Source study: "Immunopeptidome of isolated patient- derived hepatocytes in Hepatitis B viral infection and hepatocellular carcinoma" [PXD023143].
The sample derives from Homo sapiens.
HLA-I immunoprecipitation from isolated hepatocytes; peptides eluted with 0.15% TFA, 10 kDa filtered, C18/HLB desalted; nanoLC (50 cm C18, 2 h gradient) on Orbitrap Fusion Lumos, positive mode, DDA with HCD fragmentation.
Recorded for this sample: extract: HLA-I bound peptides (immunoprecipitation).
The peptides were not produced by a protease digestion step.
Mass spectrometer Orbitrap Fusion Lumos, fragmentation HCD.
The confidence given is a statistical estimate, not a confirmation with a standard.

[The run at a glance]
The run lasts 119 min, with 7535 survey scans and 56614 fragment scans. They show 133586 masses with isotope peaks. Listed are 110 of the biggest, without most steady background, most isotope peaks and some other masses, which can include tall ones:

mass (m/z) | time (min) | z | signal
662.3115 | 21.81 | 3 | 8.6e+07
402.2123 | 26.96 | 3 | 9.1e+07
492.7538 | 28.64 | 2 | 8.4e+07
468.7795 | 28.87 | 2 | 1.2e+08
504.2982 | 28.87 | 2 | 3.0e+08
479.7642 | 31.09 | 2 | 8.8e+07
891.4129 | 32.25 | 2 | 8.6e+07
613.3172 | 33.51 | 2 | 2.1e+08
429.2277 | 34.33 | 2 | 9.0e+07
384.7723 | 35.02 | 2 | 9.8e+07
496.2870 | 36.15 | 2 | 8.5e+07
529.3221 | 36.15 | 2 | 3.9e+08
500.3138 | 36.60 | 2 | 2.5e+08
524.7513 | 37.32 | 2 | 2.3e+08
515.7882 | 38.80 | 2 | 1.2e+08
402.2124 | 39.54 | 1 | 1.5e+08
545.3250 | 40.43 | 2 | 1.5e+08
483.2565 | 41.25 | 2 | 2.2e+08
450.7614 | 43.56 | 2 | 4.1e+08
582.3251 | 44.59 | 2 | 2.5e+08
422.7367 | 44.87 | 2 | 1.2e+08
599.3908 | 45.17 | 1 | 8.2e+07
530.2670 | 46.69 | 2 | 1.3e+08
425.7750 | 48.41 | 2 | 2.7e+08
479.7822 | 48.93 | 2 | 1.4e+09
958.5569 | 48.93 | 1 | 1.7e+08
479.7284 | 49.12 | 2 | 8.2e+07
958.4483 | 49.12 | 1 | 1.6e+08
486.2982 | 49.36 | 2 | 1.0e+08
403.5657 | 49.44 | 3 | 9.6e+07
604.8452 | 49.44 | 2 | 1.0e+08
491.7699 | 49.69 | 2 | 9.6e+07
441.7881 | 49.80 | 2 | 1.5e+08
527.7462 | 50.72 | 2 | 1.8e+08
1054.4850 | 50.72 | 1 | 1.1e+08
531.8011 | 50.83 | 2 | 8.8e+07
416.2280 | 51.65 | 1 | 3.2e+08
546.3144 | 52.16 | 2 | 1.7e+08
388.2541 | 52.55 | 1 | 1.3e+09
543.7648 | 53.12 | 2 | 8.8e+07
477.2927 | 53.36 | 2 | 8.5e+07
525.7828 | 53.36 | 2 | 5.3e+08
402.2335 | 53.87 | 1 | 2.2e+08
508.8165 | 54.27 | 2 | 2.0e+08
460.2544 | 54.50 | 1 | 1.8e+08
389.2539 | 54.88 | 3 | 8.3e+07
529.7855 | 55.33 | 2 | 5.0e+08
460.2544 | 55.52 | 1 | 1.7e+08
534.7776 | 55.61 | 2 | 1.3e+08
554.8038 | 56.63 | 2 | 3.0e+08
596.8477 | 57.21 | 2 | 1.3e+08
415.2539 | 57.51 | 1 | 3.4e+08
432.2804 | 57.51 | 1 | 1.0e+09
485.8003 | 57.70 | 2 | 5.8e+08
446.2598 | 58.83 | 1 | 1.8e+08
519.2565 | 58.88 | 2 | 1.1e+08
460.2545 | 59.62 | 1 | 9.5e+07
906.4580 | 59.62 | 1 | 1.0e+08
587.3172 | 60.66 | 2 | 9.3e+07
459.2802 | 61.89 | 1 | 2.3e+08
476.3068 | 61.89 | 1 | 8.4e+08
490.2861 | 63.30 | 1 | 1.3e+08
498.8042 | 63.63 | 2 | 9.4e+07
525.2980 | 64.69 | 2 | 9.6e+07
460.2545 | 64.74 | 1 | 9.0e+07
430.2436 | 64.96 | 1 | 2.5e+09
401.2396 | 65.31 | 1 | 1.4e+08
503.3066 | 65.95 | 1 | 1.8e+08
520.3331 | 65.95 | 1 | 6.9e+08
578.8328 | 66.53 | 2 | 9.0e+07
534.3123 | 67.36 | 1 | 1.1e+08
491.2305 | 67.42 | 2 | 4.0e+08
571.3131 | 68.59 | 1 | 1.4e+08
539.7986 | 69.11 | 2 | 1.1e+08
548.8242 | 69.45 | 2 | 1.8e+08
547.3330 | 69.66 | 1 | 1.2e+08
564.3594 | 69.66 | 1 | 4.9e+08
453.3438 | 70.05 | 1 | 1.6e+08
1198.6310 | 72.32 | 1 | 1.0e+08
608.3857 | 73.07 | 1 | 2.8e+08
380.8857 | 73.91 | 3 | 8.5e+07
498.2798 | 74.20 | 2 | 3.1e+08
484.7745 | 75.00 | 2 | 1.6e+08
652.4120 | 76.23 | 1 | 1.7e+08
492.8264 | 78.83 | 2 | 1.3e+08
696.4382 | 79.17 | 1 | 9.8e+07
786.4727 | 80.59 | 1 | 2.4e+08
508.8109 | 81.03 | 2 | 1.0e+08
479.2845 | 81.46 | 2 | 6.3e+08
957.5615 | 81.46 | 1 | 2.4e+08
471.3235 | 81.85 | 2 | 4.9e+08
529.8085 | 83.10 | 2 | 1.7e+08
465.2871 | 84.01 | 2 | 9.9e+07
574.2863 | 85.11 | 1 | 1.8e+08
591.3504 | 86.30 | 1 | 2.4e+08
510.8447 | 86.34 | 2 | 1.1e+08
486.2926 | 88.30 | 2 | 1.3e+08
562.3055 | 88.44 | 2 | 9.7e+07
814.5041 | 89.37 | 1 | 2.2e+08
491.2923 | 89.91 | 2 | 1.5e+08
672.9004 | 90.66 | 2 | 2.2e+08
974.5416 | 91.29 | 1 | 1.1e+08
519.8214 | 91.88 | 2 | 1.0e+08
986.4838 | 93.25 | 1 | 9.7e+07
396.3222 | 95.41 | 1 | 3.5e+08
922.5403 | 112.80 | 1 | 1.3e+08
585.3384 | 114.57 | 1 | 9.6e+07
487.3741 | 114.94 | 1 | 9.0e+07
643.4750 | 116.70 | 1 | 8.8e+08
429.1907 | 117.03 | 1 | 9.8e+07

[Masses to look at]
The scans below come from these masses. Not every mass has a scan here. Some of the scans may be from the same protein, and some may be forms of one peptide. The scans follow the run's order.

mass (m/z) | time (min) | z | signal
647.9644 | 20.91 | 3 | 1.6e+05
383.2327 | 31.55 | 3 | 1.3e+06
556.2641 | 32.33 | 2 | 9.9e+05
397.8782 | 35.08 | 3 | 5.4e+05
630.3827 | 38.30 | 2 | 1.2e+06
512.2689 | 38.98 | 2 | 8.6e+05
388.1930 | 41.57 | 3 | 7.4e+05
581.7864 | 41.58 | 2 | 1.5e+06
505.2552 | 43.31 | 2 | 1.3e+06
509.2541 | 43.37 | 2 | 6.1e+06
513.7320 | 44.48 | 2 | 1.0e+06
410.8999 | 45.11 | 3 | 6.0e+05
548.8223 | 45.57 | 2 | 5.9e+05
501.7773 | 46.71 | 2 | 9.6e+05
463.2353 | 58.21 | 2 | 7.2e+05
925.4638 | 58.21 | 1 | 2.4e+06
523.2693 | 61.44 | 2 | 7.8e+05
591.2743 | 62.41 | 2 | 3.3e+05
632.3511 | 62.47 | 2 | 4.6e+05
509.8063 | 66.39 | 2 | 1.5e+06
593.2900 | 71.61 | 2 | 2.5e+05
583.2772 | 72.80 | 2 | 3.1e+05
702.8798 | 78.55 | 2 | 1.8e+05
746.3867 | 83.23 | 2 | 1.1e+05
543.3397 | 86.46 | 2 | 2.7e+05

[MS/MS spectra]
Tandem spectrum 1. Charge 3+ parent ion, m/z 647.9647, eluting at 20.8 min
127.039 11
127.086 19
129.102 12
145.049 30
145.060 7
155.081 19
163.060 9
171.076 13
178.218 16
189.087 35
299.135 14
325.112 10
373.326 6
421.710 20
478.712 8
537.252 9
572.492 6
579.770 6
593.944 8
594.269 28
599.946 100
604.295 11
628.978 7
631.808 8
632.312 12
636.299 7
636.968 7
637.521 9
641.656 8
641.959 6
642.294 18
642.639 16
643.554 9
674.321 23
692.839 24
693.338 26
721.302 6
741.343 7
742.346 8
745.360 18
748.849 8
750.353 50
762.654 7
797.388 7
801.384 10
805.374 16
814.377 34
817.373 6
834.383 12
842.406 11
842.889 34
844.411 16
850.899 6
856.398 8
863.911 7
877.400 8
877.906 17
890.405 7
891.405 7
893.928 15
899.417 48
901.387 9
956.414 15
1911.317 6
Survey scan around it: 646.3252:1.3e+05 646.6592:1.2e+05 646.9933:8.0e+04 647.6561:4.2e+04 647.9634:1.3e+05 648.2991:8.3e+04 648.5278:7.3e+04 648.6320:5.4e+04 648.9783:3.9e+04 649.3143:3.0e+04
Proposed peptides: unknown

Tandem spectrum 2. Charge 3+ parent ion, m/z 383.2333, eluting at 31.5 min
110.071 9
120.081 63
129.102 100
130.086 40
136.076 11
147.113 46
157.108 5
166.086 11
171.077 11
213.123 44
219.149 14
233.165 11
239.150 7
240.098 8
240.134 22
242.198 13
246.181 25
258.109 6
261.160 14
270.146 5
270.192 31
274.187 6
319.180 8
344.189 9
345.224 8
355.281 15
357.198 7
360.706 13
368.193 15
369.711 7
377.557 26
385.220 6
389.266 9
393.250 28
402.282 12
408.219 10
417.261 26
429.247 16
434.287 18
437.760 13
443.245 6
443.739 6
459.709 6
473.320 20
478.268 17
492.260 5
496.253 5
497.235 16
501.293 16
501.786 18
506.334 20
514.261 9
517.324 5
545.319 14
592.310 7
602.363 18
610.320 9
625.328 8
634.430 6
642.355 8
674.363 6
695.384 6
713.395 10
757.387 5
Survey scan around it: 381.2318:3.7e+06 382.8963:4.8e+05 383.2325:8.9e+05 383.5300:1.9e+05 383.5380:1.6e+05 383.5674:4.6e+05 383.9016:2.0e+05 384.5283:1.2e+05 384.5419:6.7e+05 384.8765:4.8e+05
Proposed peptides:
* KQQEKLFVK, probability 0.99
From: Proline-serine-threonine phosphatase-interacting protein 2 (PSTPIP2, Q9H939)
Fragment annotation: 147.113 y1, 246.181 y2, 393.250 y3, 506.334 y4, 634.430 y5, 385.220 b3, 514.261 b4, 642.355 b5, 501.293 b8^2, 129.102 y1-H2O, 130.086 y1-NH3, 437.760 y7-NH3^2, 501.786 y8-NH3^2, 239.150 b2-H2O, 240.134 b2-NH3, 120.081 b2-H2O^2, 368.193 b3-NH3, 496.253 b4-H2O, 497.235 b4-NH3, 625.328 b5-NH3, 369.711 b6-NH3^2, 443.245 b7-NH3^2, 377.557 parent-NH3^3, 233.165 internal LF-CO, 240.098 internal QE-H2O, 258.109 internal QE, 261.160 internal LF

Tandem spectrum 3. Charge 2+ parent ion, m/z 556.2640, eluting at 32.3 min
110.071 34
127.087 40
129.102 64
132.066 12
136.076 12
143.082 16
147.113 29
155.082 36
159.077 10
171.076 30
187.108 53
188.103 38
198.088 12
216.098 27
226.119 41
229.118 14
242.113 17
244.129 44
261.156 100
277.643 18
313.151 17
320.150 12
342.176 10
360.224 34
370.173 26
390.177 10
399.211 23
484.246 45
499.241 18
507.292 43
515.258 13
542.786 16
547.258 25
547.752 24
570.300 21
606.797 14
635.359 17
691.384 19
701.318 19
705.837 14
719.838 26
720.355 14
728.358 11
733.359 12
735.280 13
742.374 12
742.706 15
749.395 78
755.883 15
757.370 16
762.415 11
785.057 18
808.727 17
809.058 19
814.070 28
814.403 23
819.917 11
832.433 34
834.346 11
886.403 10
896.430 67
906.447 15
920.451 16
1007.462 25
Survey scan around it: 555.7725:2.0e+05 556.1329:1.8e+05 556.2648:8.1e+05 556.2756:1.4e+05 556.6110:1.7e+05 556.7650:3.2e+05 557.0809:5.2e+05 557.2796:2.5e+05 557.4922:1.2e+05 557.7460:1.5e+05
Proposed peptides:
* NTM[Oxidation]NQFVNK, probability 0.99
From: COP9 signalosome complex subunit 6 (COPS6, Q7L5N1)
Fragment annotation: 147.113 y1, 261.156 y2, 360.224 y3, 507.292 y4, 749.395 y6, 896.430 y7, 499.241 y8^2, 216.098 b2, 129.102 y1-H2O, 244.129 y2-NH3, 832.433 y7-CH4SO, 198.088 b2-H2O, 735.280 b6-NH3, 834.346 b7-NH3, 188.103 a2, 547.258 parent-H2O^2, 547.752 parent-NH3^2, 390.177 internal NQF

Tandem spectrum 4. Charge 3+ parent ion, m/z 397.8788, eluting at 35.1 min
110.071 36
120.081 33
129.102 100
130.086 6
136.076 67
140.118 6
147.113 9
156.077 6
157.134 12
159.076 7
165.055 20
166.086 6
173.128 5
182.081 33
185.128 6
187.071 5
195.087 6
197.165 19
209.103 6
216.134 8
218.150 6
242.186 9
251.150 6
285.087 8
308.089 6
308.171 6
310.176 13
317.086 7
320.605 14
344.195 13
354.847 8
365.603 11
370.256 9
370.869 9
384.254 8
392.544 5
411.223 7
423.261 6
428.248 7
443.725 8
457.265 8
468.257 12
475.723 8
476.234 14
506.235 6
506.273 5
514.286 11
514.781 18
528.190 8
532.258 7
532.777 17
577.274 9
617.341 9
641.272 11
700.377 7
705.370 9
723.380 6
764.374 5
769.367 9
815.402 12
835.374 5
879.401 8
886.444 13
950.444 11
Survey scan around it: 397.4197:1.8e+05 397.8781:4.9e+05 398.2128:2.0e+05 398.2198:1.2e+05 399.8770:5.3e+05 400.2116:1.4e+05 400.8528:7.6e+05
Proposed peptides:
* KIADM[Oxidation]GHLKY, probability 0.99
From: Proliferating cell nuclear antigen (PCNA, P12004)
Fragment annotation: 182.081 y1, 310.176 y2, 423.261 y3, 617.341 y5, 764.374 y6, 879.401 y7, 950.444 y8, 475.723 y8^2, 242.186 b2, 428.248 b4, 769.367 b7, 700.377 y6-CH4SO, 815.402 y7-CH4SO, 886.444 y8-CH4SO, 443.725 y8-CH4SO^2, 411.223 b4-NH3, 705.370 b7-CH4SO, 308.171 internal GHL, 110.071 imm. H, 136.076 imm. Y

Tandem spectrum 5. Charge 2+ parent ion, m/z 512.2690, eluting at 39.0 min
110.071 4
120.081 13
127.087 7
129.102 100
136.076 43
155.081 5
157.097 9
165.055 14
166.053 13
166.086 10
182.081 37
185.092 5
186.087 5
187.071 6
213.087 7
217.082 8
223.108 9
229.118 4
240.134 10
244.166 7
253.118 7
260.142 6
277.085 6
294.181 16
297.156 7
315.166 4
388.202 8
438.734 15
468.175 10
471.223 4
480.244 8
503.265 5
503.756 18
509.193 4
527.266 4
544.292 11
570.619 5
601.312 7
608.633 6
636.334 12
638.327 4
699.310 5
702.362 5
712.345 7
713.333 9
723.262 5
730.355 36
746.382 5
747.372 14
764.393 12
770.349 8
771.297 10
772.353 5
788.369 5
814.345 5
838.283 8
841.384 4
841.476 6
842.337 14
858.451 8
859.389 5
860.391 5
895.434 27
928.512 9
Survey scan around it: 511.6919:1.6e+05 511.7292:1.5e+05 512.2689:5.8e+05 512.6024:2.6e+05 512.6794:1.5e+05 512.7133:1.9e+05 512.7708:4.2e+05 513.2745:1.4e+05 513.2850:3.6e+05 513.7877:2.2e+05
Proposed peptides:
* KMQGVGEKF, probability 0.99
From: Ubiquitin carboxyl-terminal hydrolase 22 (USP22, Q9UPT9)
Fragment annotation: 166.086 y1, 294.181 y2, 480.244 y4, 636.334 y6, 764.393 y7, 895.434 y8, 260.142 b2, 388.202 b3, 544.292 b5, 601.312 b6, 730.355 b7, 858.451 b8, 746.382 y7-H2O, 747.372 y7-NH3, 527.266 b5-NH3, 712.345 b7-H2O, 713.333 b7-NH3, 702.362 a7, 503.265 parent-H2O^2, 503.756 parent-NH3^2, 297.156 internal GEK-H2O, 315.166 internal GEK, 120.081 imm. F

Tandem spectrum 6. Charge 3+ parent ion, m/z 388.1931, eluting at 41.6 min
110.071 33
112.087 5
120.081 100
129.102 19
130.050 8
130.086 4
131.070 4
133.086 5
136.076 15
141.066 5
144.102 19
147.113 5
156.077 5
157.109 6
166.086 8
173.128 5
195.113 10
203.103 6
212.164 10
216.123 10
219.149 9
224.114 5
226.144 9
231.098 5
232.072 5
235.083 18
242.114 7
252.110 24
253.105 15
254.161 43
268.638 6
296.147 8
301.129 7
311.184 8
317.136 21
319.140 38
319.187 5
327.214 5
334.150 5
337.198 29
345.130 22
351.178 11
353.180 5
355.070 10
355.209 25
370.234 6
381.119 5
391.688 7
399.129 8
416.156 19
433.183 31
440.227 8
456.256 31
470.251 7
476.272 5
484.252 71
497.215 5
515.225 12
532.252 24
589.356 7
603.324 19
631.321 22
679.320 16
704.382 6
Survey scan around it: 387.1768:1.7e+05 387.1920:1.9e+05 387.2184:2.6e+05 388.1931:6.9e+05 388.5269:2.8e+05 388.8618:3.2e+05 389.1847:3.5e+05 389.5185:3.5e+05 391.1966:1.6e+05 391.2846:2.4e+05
Proposed peptides:
* RPTEFVNHY, probability 0.99
From: Activin receptor type-1-like (ACVRL1, P37023)
Fragment annotation: 319.140 y2, 433.183 y3, 532.252 y4, 679.320 y5, 254.161 b2, 355.209 b3, 484.252 b4, 631.321 b5, 301.129 y2-H2O, 416.156 y3-NH3, 515.225 y4-NH3, 337.198 b3-H2O, 327.214 a3, 456.256 a4, 603.324 a5, 203.103 internal TE-CO, 224.114 internal NH-CO, 231.098 internal TE, 252.110 internal NH, 351.178 internal VNH, 110.071 imm. H, 112.087 imm. R-NH3, 120.081 imm. F, 136.076 imm. Y

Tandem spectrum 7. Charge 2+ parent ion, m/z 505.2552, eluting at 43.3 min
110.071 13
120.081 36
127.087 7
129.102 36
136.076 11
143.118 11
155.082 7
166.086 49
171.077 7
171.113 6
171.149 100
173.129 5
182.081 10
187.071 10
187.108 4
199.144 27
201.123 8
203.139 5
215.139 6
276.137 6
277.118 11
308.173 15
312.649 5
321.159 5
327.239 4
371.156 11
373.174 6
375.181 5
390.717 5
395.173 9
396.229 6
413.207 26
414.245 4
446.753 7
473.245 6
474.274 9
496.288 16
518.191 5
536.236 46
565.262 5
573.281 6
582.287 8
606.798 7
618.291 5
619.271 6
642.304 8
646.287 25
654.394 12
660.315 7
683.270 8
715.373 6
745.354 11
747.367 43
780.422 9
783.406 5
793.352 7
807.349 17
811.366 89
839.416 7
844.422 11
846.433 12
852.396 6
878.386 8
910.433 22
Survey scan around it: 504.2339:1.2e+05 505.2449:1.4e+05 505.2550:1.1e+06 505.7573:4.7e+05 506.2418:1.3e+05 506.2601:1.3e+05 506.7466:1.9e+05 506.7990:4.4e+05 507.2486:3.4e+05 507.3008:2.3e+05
Proposed peptides:
* VVKM[Oxidation]PSGEF, probability 0.99
From: Proliferating cell nuclear antigen (PCNA, P12004)
Fragment annotation: 166.086 y1, 536.236 y5, 683.270 y6, 811.366 y7, 910.433 y8, 199.144 b2, 327.239 b3, 474.274 b4, 844.422 b8, 277.118 y2-H2O, 619.271 y6-CH4SO, 747.367 y7-CH4SO, 793.352 y7-H2O, 846.433 y8-CH4SO, 780.422 b8-CH4SO, 171.149 a2, 187.071 internal GE, 276.137 internal KM[Oxidation], 371.156 internal PSGE, 120.081 imm. F

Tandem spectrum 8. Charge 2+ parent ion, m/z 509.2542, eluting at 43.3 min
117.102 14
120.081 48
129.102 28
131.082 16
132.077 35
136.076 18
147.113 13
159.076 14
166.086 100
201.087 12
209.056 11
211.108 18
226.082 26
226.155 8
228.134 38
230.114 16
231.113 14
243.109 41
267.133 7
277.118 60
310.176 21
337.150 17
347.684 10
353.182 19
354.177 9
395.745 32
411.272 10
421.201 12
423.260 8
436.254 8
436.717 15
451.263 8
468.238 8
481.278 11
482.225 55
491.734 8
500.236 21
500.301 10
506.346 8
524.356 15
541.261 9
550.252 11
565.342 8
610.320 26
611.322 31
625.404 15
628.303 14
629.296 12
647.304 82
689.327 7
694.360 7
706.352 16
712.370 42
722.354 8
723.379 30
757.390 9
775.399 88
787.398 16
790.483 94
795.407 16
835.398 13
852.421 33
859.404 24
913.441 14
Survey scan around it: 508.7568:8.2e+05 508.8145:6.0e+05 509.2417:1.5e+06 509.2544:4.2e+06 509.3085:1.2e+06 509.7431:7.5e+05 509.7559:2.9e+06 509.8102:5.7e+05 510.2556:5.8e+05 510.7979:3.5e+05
Proposed peptides:
* NQKPPSAEF, probability 0.99
From: Dystonin (DST, Q03001)
Fragment annotation: 166.086 y1, 550.252 y5, 647.304 y6, 775.399 y7, 243.109 b2, 723.379 b7, 852.421 b8, 277.118 y2-H2O, 629.296 y6-H2O, 757.390 y7-H2O, 226.082 b2-NH3, 354.177 b3-NH3, 706.352 b7-NH3, 835.398 b8-NH3, 201.087 internal AE, 226.155 internal KP, 353.182 internal PPSA, 451.263 internal QKPP, 482.225 internal PPSAE, 120.081 imm. F
Probably co-isolated: GTM[Oxidation]TGMLYK (2+, m/z 509.24): 147.113 y1, 159.076 b2, 310.176 y2, 423.260 y3, 611.322 y5, 712.370 y6, 859.404 y7

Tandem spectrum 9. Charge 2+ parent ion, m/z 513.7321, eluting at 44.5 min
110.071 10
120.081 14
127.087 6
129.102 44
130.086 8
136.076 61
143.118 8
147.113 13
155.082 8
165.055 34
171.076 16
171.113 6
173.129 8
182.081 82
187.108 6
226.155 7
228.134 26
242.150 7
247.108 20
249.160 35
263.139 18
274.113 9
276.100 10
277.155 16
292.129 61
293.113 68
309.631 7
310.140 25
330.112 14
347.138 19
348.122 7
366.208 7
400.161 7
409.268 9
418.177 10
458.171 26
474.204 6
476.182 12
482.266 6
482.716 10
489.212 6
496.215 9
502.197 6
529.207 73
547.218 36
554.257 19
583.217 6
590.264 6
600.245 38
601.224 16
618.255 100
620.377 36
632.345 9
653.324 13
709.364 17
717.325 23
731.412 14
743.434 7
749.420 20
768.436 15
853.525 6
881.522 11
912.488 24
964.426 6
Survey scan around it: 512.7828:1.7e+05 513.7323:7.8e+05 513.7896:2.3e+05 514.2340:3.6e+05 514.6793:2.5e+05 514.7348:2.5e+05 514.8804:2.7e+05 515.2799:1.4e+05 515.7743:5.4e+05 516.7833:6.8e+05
Proposed peptides:
* EAM[Oxidation]QAAVQY, probability 0.99
From: Dystonin (DST, Q03001)
Fragment annotation: 182.081 y1, 310.140 y2, 348.122 b3, 476.182 b4, 547.218 b5, 618.255 b6, 717.325 b7, 292.129 y2-H2O, 293.113 y2-NH3, 330.112 b3-H2O, 458.171 b4-H2O, 529.207 b5-H2O, 554.257 b6-CH4SO, 600.245 b6-H2O, 601.224 b6-NH3, 653.324 b7-CH4SO, 590.264 a6, 143.118 internal AV-CO, 171.113 internal AV, 228.134 internal VQ, 242.150 internal AAV, 276.100 internal M[Oxidation]Q, 347.138 internal AM[Oxidation]Q, 418.177 internal AM[Oxidation]QA, 136.076 imm. Y

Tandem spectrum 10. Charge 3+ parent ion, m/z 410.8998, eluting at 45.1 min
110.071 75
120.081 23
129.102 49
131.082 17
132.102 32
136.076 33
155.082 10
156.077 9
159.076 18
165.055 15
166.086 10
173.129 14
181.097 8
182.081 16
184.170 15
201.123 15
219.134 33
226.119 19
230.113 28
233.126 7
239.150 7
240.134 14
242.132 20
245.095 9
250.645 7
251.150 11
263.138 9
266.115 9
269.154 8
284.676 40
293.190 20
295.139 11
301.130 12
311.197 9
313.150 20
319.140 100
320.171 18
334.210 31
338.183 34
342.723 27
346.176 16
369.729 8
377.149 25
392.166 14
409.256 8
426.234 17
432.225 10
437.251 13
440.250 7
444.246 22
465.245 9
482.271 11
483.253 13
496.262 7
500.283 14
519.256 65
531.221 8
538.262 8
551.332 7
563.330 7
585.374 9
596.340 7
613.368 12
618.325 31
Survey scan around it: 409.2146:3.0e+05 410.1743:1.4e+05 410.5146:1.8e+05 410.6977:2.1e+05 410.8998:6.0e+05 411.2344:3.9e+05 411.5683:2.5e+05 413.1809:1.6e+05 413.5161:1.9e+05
Proposed peptides:
* KQKDIVSIHY, probability 0.99
From: Iron-responsive element-binding protein 2 (IREB2, P48200)
Fragment annotation: 182.081 y1, 319.140 y2, 432.225 y3, 519.256 y4, 618.325 y5, 500.283 b4, 250.645 b4^2, 613.368 b5, 301.130 y2-H2O, 239.150 b2-H2O, 240.134 b2-NH3, 120.081 b2-H2O^2, 482.271 b4-H2O, 483.253 b4-NH3, 242.132 b4-NH3^2, 596.340 b5-NH3, 585.374 a5, 320.171 internal SIH-H2O, 338.183 internal SIH, 437.251 internal VSIH, 110.071 imm. H, 136.076 imm. Y

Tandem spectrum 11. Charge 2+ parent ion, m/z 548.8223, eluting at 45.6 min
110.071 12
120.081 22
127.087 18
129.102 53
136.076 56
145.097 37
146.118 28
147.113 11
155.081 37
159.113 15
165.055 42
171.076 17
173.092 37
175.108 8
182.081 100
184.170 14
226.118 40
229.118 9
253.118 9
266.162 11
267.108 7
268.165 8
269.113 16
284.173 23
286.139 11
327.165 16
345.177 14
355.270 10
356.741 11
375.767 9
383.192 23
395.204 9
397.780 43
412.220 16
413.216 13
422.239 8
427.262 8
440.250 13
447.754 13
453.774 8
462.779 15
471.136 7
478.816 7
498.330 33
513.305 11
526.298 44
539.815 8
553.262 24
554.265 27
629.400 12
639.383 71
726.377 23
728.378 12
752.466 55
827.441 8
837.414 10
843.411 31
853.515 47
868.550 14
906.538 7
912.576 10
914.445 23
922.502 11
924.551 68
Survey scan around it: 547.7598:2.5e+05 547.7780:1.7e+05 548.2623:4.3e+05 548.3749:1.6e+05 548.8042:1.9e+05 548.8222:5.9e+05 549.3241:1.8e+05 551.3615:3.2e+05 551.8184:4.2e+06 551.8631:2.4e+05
Proposed peptides:
* ATATLIIEHK, probability 0.99
From: Glucosamine 6-phosphate N-acetyltransferase (GNPNAT1, Q96EK6)
Fragment annotation: 147.113 y1, 284.173 y2, 413.216 y3, 526.298 y4, 639.383 y5, 752.466 y6, 853.515 y7, 427.262 y7^2, 924.551 y8, 462.779 y8^2, 513.305 y9^2, 173.092 b2, 345.177 b4, 129.102 y1-H2O, 266.162 y2-H2O, 395.204 y3-H2O, 906.538 y8-H2O, 453.774 y8-H2O^2, 155.081 b2-H2O, 226.118 b3-H2O, 327.165 b4-H2O, 440.250 b5-H2O, 145.097 a2, 539.815 parent-H2O^2, 267.108 internal EH, 110.071 imm. H
Probably co-isolated: KIIEEDDAY (2+, m/z 548.26): 182.081 y1, 253.118 y2, 355.270 b3, 728.378 b6, 843.411 b7, 914.445 b8

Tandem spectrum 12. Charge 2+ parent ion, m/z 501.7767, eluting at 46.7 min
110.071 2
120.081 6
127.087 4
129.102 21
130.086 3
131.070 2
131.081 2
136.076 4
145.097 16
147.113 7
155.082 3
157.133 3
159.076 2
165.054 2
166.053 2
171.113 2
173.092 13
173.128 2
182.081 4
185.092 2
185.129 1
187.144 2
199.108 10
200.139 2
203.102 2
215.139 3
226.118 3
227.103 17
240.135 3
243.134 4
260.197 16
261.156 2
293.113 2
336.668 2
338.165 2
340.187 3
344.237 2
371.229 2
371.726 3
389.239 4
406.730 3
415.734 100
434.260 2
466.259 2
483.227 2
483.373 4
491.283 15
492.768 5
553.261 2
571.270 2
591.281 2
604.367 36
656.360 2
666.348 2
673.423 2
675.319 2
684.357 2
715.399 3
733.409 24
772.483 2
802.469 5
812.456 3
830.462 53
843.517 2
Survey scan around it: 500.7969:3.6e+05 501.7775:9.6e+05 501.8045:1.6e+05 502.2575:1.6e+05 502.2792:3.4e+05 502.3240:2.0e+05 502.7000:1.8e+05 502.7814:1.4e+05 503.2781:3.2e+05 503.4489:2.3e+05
Proposed peptides:
* ATPELGSSLK, probability 0.99
From: WD repeat-containing protein 26 (WDR26, Q9H7D7)
Fragment annotation: 147.113 y1, 260.197 y2, 434.260 y4, 491.283 y5, 604.367 y6, 733.409 y7, 830.462 y8, 415.734 y8^2, 466.259 y9^2, 173.092 b2, 129.102 y1-H2O, 130.086 y1-NH3, 715.399 y7-H2O, 812.456 y8-H2O, 406.730 y8-H2O^2, 155.082 b2-H2O, 145.097 a2, 492.768 parent-H2O^2, 171.113 internal LG, 199.108 internal TP, 215.139 internal EL-CO, 227.103 internal PE, 243.134 internal EL, 340.187 internal PEL, 571.270 internal PELGSS

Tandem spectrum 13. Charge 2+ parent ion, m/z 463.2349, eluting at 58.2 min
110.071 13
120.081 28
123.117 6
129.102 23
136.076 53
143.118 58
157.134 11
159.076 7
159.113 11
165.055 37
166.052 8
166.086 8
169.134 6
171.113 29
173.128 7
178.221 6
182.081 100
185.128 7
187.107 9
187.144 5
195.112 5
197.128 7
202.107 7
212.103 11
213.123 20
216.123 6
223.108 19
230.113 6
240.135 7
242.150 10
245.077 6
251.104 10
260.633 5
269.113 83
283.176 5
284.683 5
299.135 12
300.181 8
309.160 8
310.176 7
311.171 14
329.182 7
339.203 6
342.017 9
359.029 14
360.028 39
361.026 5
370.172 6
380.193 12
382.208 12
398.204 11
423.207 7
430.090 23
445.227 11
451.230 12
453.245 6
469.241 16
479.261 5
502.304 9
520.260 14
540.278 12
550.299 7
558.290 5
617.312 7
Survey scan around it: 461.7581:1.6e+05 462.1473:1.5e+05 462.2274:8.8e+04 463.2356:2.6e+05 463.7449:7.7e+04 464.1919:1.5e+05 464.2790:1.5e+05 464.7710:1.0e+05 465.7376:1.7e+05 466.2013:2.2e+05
Proposed peptides:
* GLASAASVSY, probability 0.99
From: Solute carrier family 22 member 7 (SLC22A7, Q9Y694)
Fragment annotation: 182.081 y1, 269.113 y2, 171.113 b2, 242.150 b3, 329.182 b4, 558.290 b7, 251.104 y2-H2O, 311.171 b4-H2O, 382.208 b5-H2O, 453.245 b6-H2O, 540.278 b7-H2O, 143.118 a2, 157.134 internal LA-CO, 159.076 internal AS, 159.113 internal SV-CO, 185.128 internal LA, 187.107 internal SV, 212.103 internal ASA-H2O, 230.113 internal ASA, 136.076 imm. Y

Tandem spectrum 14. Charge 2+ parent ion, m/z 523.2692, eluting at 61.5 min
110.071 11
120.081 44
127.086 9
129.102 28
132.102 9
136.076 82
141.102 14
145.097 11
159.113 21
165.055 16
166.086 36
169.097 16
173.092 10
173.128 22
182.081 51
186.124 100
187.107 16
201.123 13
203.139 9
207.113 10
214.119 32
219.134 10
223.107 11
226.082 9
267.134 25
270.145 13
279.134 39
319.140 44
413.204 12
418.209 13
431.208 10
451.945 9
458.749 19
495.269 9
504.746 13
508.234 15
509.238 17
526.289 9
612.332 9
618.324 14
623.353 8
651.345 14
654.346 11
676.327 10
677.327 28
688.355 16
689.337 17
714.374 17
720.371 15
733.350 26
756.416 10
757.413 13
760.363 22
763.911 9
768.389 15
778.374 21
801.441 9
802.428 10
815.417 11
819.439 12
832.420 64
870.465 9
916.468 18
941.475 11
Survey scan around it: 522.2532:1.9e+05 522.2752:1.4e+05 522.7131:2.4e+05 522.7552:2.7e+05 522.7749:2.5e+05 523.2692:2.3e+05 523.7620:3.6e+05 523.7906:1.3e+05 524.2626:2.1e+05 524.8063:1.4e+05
Proposed peptides:
* NVVDTVVHY, probability 0.99
From: Perilipin-1 (PLIN1, O60240)
Fragment annotation: 182.081 y1, 319.140 y2, 418.209 y3, 618.324 y5, 733.350 y6, 832.420 y7, 214.119 b2, 186.124 a2, 110.071 imm. H, 136.076 imm. Y
Probably co-isolated: SPVEIQNPY (2+, m/z 523.76): 279.134 y2, 413.204 b4, 526.289 b5, 654.346 b6, 768.389 b7

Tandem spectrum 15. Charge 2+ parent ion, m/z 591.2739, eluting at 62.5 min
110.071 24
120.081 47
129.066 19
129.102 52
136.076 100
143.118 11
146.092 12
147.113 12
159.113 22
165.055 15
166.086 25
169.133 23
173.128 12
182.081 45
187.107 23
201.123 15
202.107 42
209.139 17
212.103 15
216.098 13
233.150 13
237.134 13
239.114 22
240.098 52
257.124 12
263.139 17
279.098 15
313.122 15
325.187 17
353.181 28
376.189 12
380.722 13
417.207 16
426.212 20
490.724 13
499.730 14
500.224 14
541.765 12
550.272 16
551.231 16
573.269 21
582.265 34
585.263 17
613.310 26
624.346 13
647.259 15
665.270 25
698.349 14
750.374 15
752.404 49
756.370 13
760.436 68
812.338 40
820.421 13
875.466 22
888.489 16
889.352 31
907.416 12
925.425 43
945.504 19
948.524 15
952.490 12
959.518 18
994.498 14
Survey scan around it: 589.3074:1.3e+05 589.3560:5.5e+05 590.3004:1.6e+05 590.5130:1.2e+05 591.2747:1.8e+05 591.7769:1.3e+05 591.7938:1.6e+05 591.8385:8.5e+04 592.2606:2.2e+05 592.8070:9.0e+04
Proposed peptides:
* QQLFNHTM[Oxidation]F, probability 0.99
From: Myosin-9 (MYH9, P35579) (or a close relative)
Fragment annotation: 166.086 y1, 313.122 y2, 551.231 y4, 665.270 y5, 812.338 y6, 925.425 y7, 257.124 b2, 647.259 y5-H2O, 907.416 y7-H2O, 239.114 b2-H2O, 240.098 b2-NH3, 353.181 b3-NH3, 613.310 b5-H2O, 750.374 b6-H2O, 426.212 b7-H2O^2, 499.730 b8-H2O^2, 500.224 b8-NH3^2, 582.265 parent-H2O^2, 110.071 imm. H, 120.081 imm. F

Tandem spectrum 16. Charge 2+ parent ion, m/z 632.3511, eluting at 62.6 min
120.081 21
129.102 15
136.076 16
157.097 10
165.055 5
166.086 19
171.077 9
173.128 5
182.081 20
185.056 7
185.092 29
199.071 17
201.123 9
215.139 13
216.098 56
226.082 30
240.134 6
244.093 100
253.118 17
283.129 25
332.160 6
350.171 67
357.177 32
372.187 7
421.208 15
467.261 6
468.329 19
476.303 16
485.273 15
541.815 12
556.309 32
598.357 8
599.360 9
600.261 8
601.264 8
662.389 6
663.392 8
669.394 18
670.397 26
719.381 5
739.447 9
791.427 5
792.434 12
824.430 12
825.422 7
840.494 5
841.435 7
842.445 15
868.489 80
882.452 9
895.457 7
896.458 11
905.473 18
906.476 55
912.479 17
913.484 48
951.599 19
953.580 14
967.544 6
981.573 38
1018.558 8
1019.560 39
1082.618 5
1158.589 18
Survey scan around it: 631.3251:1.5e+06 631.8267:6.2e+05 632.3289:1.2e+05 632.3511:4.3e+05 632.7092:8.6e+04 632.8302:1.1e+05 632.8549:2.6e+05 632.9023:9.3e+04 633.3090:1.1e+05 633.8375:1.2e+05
Proposed peptides:
* RVIVPSSEITY, probability 0.99
From: Shieldin complex subunit 2 (SHLD2, Q86V20)
Fragment annotation: 182.081 y1, 283.129 y2, 468.329 b4, 739.447 b7, 868.489 b8, 981.573 b9, 1082.618 b10, 541.815 b10^2, 840.494 a8, 953.580 a9, 136.076 imm. Y
Probably co-isolated: NEINEKIAPSF (2+, m/z 631.33): 166.086 y1, 244.093 b2, 253.118 y2, 350.171 y3, 357.177 b3, 421.208 y4, 600.261 b5, 662.389 y6, 791.427 y7, 905.473 y8, 912.479 b8, 1018.558 y9

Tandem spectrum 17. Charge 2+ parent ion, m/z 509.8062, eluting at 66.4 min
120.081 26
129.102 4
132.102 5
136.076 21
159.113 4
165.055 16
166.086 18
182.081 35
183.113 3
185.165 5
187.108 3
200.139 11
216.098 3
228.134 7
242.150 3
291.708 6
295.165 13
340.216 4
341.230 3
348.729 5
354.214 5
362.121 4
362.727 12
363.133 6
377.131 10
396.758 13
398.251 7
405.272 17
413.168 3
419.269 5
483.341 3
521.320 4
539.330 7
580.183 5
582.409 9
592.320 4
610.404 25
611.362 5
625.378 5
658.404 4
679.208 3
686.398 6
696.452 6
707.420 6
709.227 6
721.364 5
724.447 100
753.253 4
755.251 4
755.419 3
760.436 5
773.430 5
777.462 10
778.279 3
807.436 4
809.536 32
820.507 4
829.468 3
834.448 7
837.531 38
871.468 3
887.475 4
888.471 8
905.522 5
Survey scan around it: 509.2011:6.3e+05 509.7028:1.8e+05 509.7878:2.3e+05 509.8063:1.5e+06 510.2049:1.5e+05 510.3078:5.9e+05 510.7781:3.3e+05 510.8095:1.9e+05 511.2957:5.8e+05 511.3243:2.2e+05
Proposed peptides:
* LQRLVNLY, probability 0.99
From: Rho guanine nucleotide exchange factor 2 (ARHGEF2, Q92974)
Fragment annotation: 182.081 y1, 295.165 y2, 777.462 y6, 905.522 y7, 242.150 b2, 398.251 b3, 610.404 b5, 724.447 b6, 362.727 b6^2, 837.531 b7, 419.269 b7^2, 760.436 y6-NH3, 707.420 b6-NH3, 354.214 b6-NH3^2, 820.507 b7-NH3, 582.409 a5, 696.452 a6, 809.536 a7, 200.139 internal NL-CO, 228.134 internal NL, 136.076 imm. Y

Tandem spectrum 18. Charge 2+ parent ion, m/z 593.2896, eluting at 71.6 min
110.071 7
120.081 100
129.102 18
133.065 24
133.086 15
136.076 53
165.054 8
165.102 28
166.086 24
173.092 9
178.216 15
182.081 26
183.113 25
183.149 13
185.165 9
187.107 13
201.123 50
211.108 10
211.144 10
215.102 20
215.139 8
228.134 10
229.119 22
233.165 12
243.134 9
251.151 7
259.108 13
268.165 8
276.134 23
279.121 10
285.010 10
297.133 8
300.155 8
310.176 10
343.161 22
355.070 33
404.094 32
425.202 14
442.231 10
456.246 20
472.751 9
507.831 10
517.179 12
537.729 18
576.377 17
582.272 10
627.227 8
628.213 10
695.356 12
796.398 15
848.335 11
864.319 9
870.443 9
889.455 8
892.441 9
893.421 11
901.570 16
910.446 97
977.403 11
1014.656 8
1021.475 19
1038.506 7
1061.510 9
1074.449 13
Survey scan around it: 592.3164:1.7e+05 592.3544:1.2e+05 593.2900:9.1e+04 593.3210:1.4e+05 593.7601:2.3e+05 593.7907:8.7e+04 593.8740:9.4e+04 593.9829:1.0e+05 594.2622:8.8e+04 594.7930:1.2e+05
Proposed peptides:
* FQNTIREMF, probability 0.99
From: Dystonin (DST, Q03001)
Fragment annotation: 166.086 y1, 582.272 y4, 695.356 y5, 796.398 y6, 910.446 y7, 1038.506 y8, 276.134 b2, 889.455 b7, 892.441 y7-H2O, 893.421 y7-NH3, 1021.475 y8-NH3, 259.108 b2-NH3, 120.081 imm. F

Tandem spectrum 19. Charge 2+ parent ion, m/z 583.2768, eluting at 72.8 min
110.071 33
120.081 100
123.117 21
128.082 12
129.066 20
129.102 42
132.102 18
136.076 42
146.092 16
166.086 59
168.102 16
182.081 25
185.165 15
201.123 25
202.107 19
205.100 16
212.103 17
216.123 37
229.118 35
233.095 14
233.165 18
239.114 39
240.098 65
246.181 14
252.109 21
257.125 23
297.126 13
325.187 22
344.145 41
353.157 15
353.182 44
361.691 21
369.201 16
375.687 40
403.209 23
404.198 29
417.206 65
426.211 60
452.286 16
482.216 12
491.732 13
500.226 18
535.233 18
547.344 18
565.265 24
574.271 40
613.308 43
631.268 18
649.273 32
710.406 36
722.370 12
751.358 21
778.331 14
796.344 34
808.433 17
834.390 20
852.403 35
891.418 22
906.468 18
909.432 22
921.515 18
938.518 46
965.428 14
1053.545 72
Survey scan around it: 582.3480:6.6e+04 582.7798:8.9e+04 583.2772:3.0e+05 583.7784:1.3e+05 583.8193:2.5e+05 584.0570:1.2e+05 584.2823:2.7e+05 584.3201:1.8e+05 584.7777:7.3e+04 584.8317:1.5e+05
Relative to scan 15, the neutral mass is about 15.99 Da lighter. The peaks in common include scan 15's b2 and y1. Moved by the same mass: scan 15's y2 to 297.126, y4 to 535.233, y5 to 649.273, y6 to 796.344, y7 to 909.432.
Proposed peptides:
* QQLFNHTMF, probability 0.99
From: Myosin-9 (MYH9, P35579) (or a close relative)
Fragment annotation: 166.086 y1, 297.126 y2, 535.233 y4, 649.273 y5, 796.344 y6, 909.432 y7, 257.125 b2, 631.268 y5-H2O, 778.331 y6-H2O, 891.418 y7-H2O, 239.114 b2-H2O, 240.098 b2-NH3, 353.182 b3-NH3, 613.308 b5-H2O, 751.358 b6-NH3, 375.687 b6-H2O^2, 852.403 b7-NH3, 426.211 b7-H2O^2, 491.732 b8-H2O^2, 574.271 parent-H2O^2, 205.100 internal TM-CO, 233.095 internal TM, 252.109 internal NH, 353.157 internal NHT, 500.226 internal FNHT, 110.071 imm. H, 120.081 imm. F
Probably co-isolated: IDDLYSTIKV (2+, m/z 583.82): 229.118 b2, 246.181 y2, 344.145 b3, 547.344 y5, 710.406 y6, 938.518 y8, 1053.545 y9

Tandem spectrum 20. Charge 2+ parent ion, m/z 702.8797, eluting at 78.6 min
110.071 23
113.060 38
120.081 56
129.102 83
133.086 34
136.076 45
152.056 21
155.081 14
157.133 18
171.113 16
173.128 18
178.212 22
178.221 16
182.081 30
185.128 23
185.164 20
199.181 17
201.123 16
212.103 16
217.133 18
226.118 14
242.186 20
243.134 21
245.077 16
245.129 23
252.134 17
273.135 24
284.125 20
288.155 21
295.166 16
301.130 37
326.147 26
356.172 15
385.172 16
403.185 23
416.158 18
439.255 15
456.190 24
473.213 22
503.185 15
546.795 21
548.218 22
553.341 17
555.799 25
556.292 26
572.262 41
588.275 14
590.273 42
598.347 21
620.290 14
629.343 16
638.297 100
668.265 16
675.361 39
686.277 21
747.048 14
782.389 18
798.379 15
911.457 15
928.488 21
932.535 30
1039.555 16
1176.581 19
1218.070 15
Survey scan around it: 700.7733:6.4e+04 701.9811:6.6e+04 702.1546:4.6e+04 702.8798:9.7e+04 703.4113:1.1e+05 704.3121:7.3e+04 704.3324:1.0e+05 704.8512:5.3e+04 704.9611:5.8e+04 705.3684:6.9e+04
Proposed peptides:
* FPNNPVELKALY, probability 0.95
From: Dystonin (DST, Q03001)
Fragment annotation: 182.081 y1, 295.166 y2, 932.535 y8, 629.343 y11^2, 245.129 b2, 473.213 b4, 798.379 b7, 911.457 b8, 1039.555 b9, 555.799 b10^2, 456.190 b4-NH3, 546.795 b10-H2O^2, 217.133 a2, 326.147 internal PNN, 439.255 internal PVEL, 120.081 imm. F, 136.076 imm. Y

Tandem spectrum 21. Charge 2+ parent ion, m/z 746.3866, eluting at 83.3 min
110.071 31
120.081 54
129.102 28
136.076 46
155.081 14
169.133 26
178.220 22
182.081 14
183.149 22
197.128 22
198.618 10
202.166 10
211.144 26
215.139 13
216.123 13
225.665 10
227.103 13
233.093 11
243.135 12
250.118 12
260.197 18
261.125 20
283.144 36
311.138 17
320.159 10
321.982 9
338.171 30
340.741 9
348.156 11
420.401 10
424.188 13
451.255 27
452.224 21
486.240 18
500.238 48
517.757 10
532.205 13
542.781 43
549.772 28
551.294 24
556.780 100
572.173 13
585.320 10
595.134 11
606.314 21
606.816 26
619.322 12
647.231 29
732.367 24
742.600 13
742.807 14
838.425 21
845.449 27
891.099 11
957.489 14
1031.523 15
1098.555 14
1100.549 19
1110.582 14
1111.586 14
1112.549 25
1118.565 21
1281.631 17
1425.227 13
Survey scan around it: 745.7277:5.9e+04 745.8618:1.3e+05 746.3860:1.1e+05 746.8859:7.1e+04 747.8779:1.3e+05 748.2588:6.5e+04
Proposed peptides:
* LPYSWIGTGHVVY, probability 0.99
From: Olfactomedin-like protein 2B (OLFML2B, Q68BL8)
Fragment annotation: 182.081 y1, 338.171 y6^2, 732.367 y7, 845.449 y8, 1031.523 y9, 1118.565 y10, 1281.631 y11, 211.144 b2, 1112.549 b10, 556.780 b10^2, 606.314 b11^2, 1100.549 y10-H2O, 957.489 b9-H2O, 183.149 a2, 348.156 internal PYS, 110.071 imm. H, 136.076 imm. Y, 606.816 b11^2 13C

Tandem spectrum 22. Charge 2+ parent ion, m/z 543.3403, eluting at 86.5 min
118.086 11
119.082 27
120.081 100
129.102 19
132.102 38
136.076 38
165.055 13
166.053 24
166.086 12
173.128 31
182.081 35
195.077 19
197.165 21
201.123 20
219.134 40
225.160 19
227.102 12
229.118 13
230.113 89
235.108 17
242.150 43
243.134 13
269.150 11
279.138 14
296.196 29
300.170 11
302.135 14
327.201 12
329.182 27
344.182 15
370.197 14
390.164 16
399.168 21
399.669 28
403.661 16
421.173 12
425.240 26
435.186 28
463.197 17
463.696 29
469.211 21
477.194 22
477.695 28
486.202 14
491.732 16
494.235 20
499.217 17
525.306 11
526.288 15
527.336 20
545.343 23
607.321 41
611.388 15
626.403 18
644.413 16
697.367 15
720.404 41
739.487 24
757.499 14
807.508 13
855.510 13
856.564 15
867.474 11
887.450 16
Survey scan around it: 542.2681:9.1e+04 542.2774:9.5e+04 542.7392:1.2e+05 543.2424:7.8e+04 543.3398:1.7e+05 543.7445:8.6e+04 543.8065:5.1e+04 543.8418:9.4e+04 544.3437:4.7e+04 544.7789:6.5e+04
Proposed peptides:
* TQVLVKWLV, probability 0.99
From: V-set and immunoglobulin domain-containing protein 4 (VSIG4, Q9Y279)
Fragment annotation: 118.086 y1, 545.343 y4, 644.413 y5, 757.499 y6, 856.564 y7, 230.113 b2, 329.182 b3, 855.510 b7, 527.336 y4-H2O, 425.240 b4-NH3
Probably co-isolated: IQHDLIFSL (2+, m/z 543.30): 132.102 y1, 219.134 y2, 242.150 b2, 494.235 b4, 607.321 b5, 720.404 b6, 867.474 b7

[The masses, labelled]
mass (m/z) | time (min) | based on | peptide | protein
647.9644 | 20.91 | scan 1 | no label | -
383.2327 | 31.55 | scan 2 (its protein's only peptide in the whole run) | KQQEKLFVK | PSTPIP2 (rests on one peptide)
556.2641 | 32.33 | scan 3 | NTM[Oxidation]NQFVNK | COPS6
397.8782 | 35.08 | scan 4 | KIADM[Oxidation]GHLKY | PCNA
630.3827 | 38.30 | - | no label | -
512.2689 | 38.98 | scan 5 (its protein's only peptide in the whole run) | KMQGVGEKF | USP22 (rests on one peptide)
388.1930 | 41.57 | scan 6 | RPTEFVNHY | ACVRL1
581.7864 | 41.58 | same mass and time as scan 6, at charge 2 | RPTEFVNHY | ACVRL1
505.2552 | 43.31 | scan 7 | VVKM[Oxidation]PSGEF | PCNA
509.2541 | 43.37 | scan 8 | NQKPPSAEF | DST
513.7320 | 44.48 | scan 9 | EAM[Oxidation]QAAVQY | DST
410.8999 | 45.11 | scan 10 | KQKDIVSIHY | IREB2
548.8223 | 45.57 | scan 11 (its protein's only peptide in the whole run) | ATATLIIEHK | GNPNAT1 (rests on one peptide)
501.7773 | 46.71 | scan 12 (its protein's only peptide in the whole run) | ATPELGSSLK | WDR26 (rests on one peptide)
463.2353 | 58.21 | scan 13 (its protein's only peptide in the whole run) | GLASAASVSY | SLC22A7 (rests on one peptide)
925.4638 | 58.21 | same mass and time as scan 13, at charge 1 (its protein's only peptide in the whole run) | GLASAASVSY | SLC22A7 (rests on one peptide)
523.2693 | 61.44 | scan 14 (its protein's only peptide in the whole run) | NVVDTVVHY | PLIN1 (rests on one peptide)
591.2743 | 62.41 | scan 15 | QQLFNHTM[Oxidation]F | MYH9 (or a close relative)
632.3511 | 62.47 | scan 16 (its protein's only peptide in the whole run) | RVIVPSSEITY | SHLD2 (rests on one peptide)
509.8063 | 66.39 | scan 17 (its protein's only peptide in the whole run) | LQRLVNLY | ARHGEF2 (rests on one peptide)
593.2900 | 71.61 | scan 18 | FQNTIREMF | DST
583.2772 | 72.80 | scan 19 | QQLFNHTMF | MYH9 (or a close relative)
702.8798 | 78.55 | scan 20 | FPNNPVELKALY | DST
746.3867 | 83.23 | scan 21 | LPYSWIGTGHVVY | OLFML2B
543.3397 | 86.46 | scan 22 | TQVLVKWLV | VSIG4

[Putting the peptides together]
- Scans 4 and 7: 2 peptides of Proliferating cell nuclear antigen (PCNA, P12004). These scans cover residues 136-144 and 240-249 of its 261 residues.
- Scans 8, 9, 18 and 20: 4 peptides of Dystonin (DST, Q03001). These scans cover residues 299-310, 5176-5184, 5417-5425 and 6264-6272 of its 7570 residues.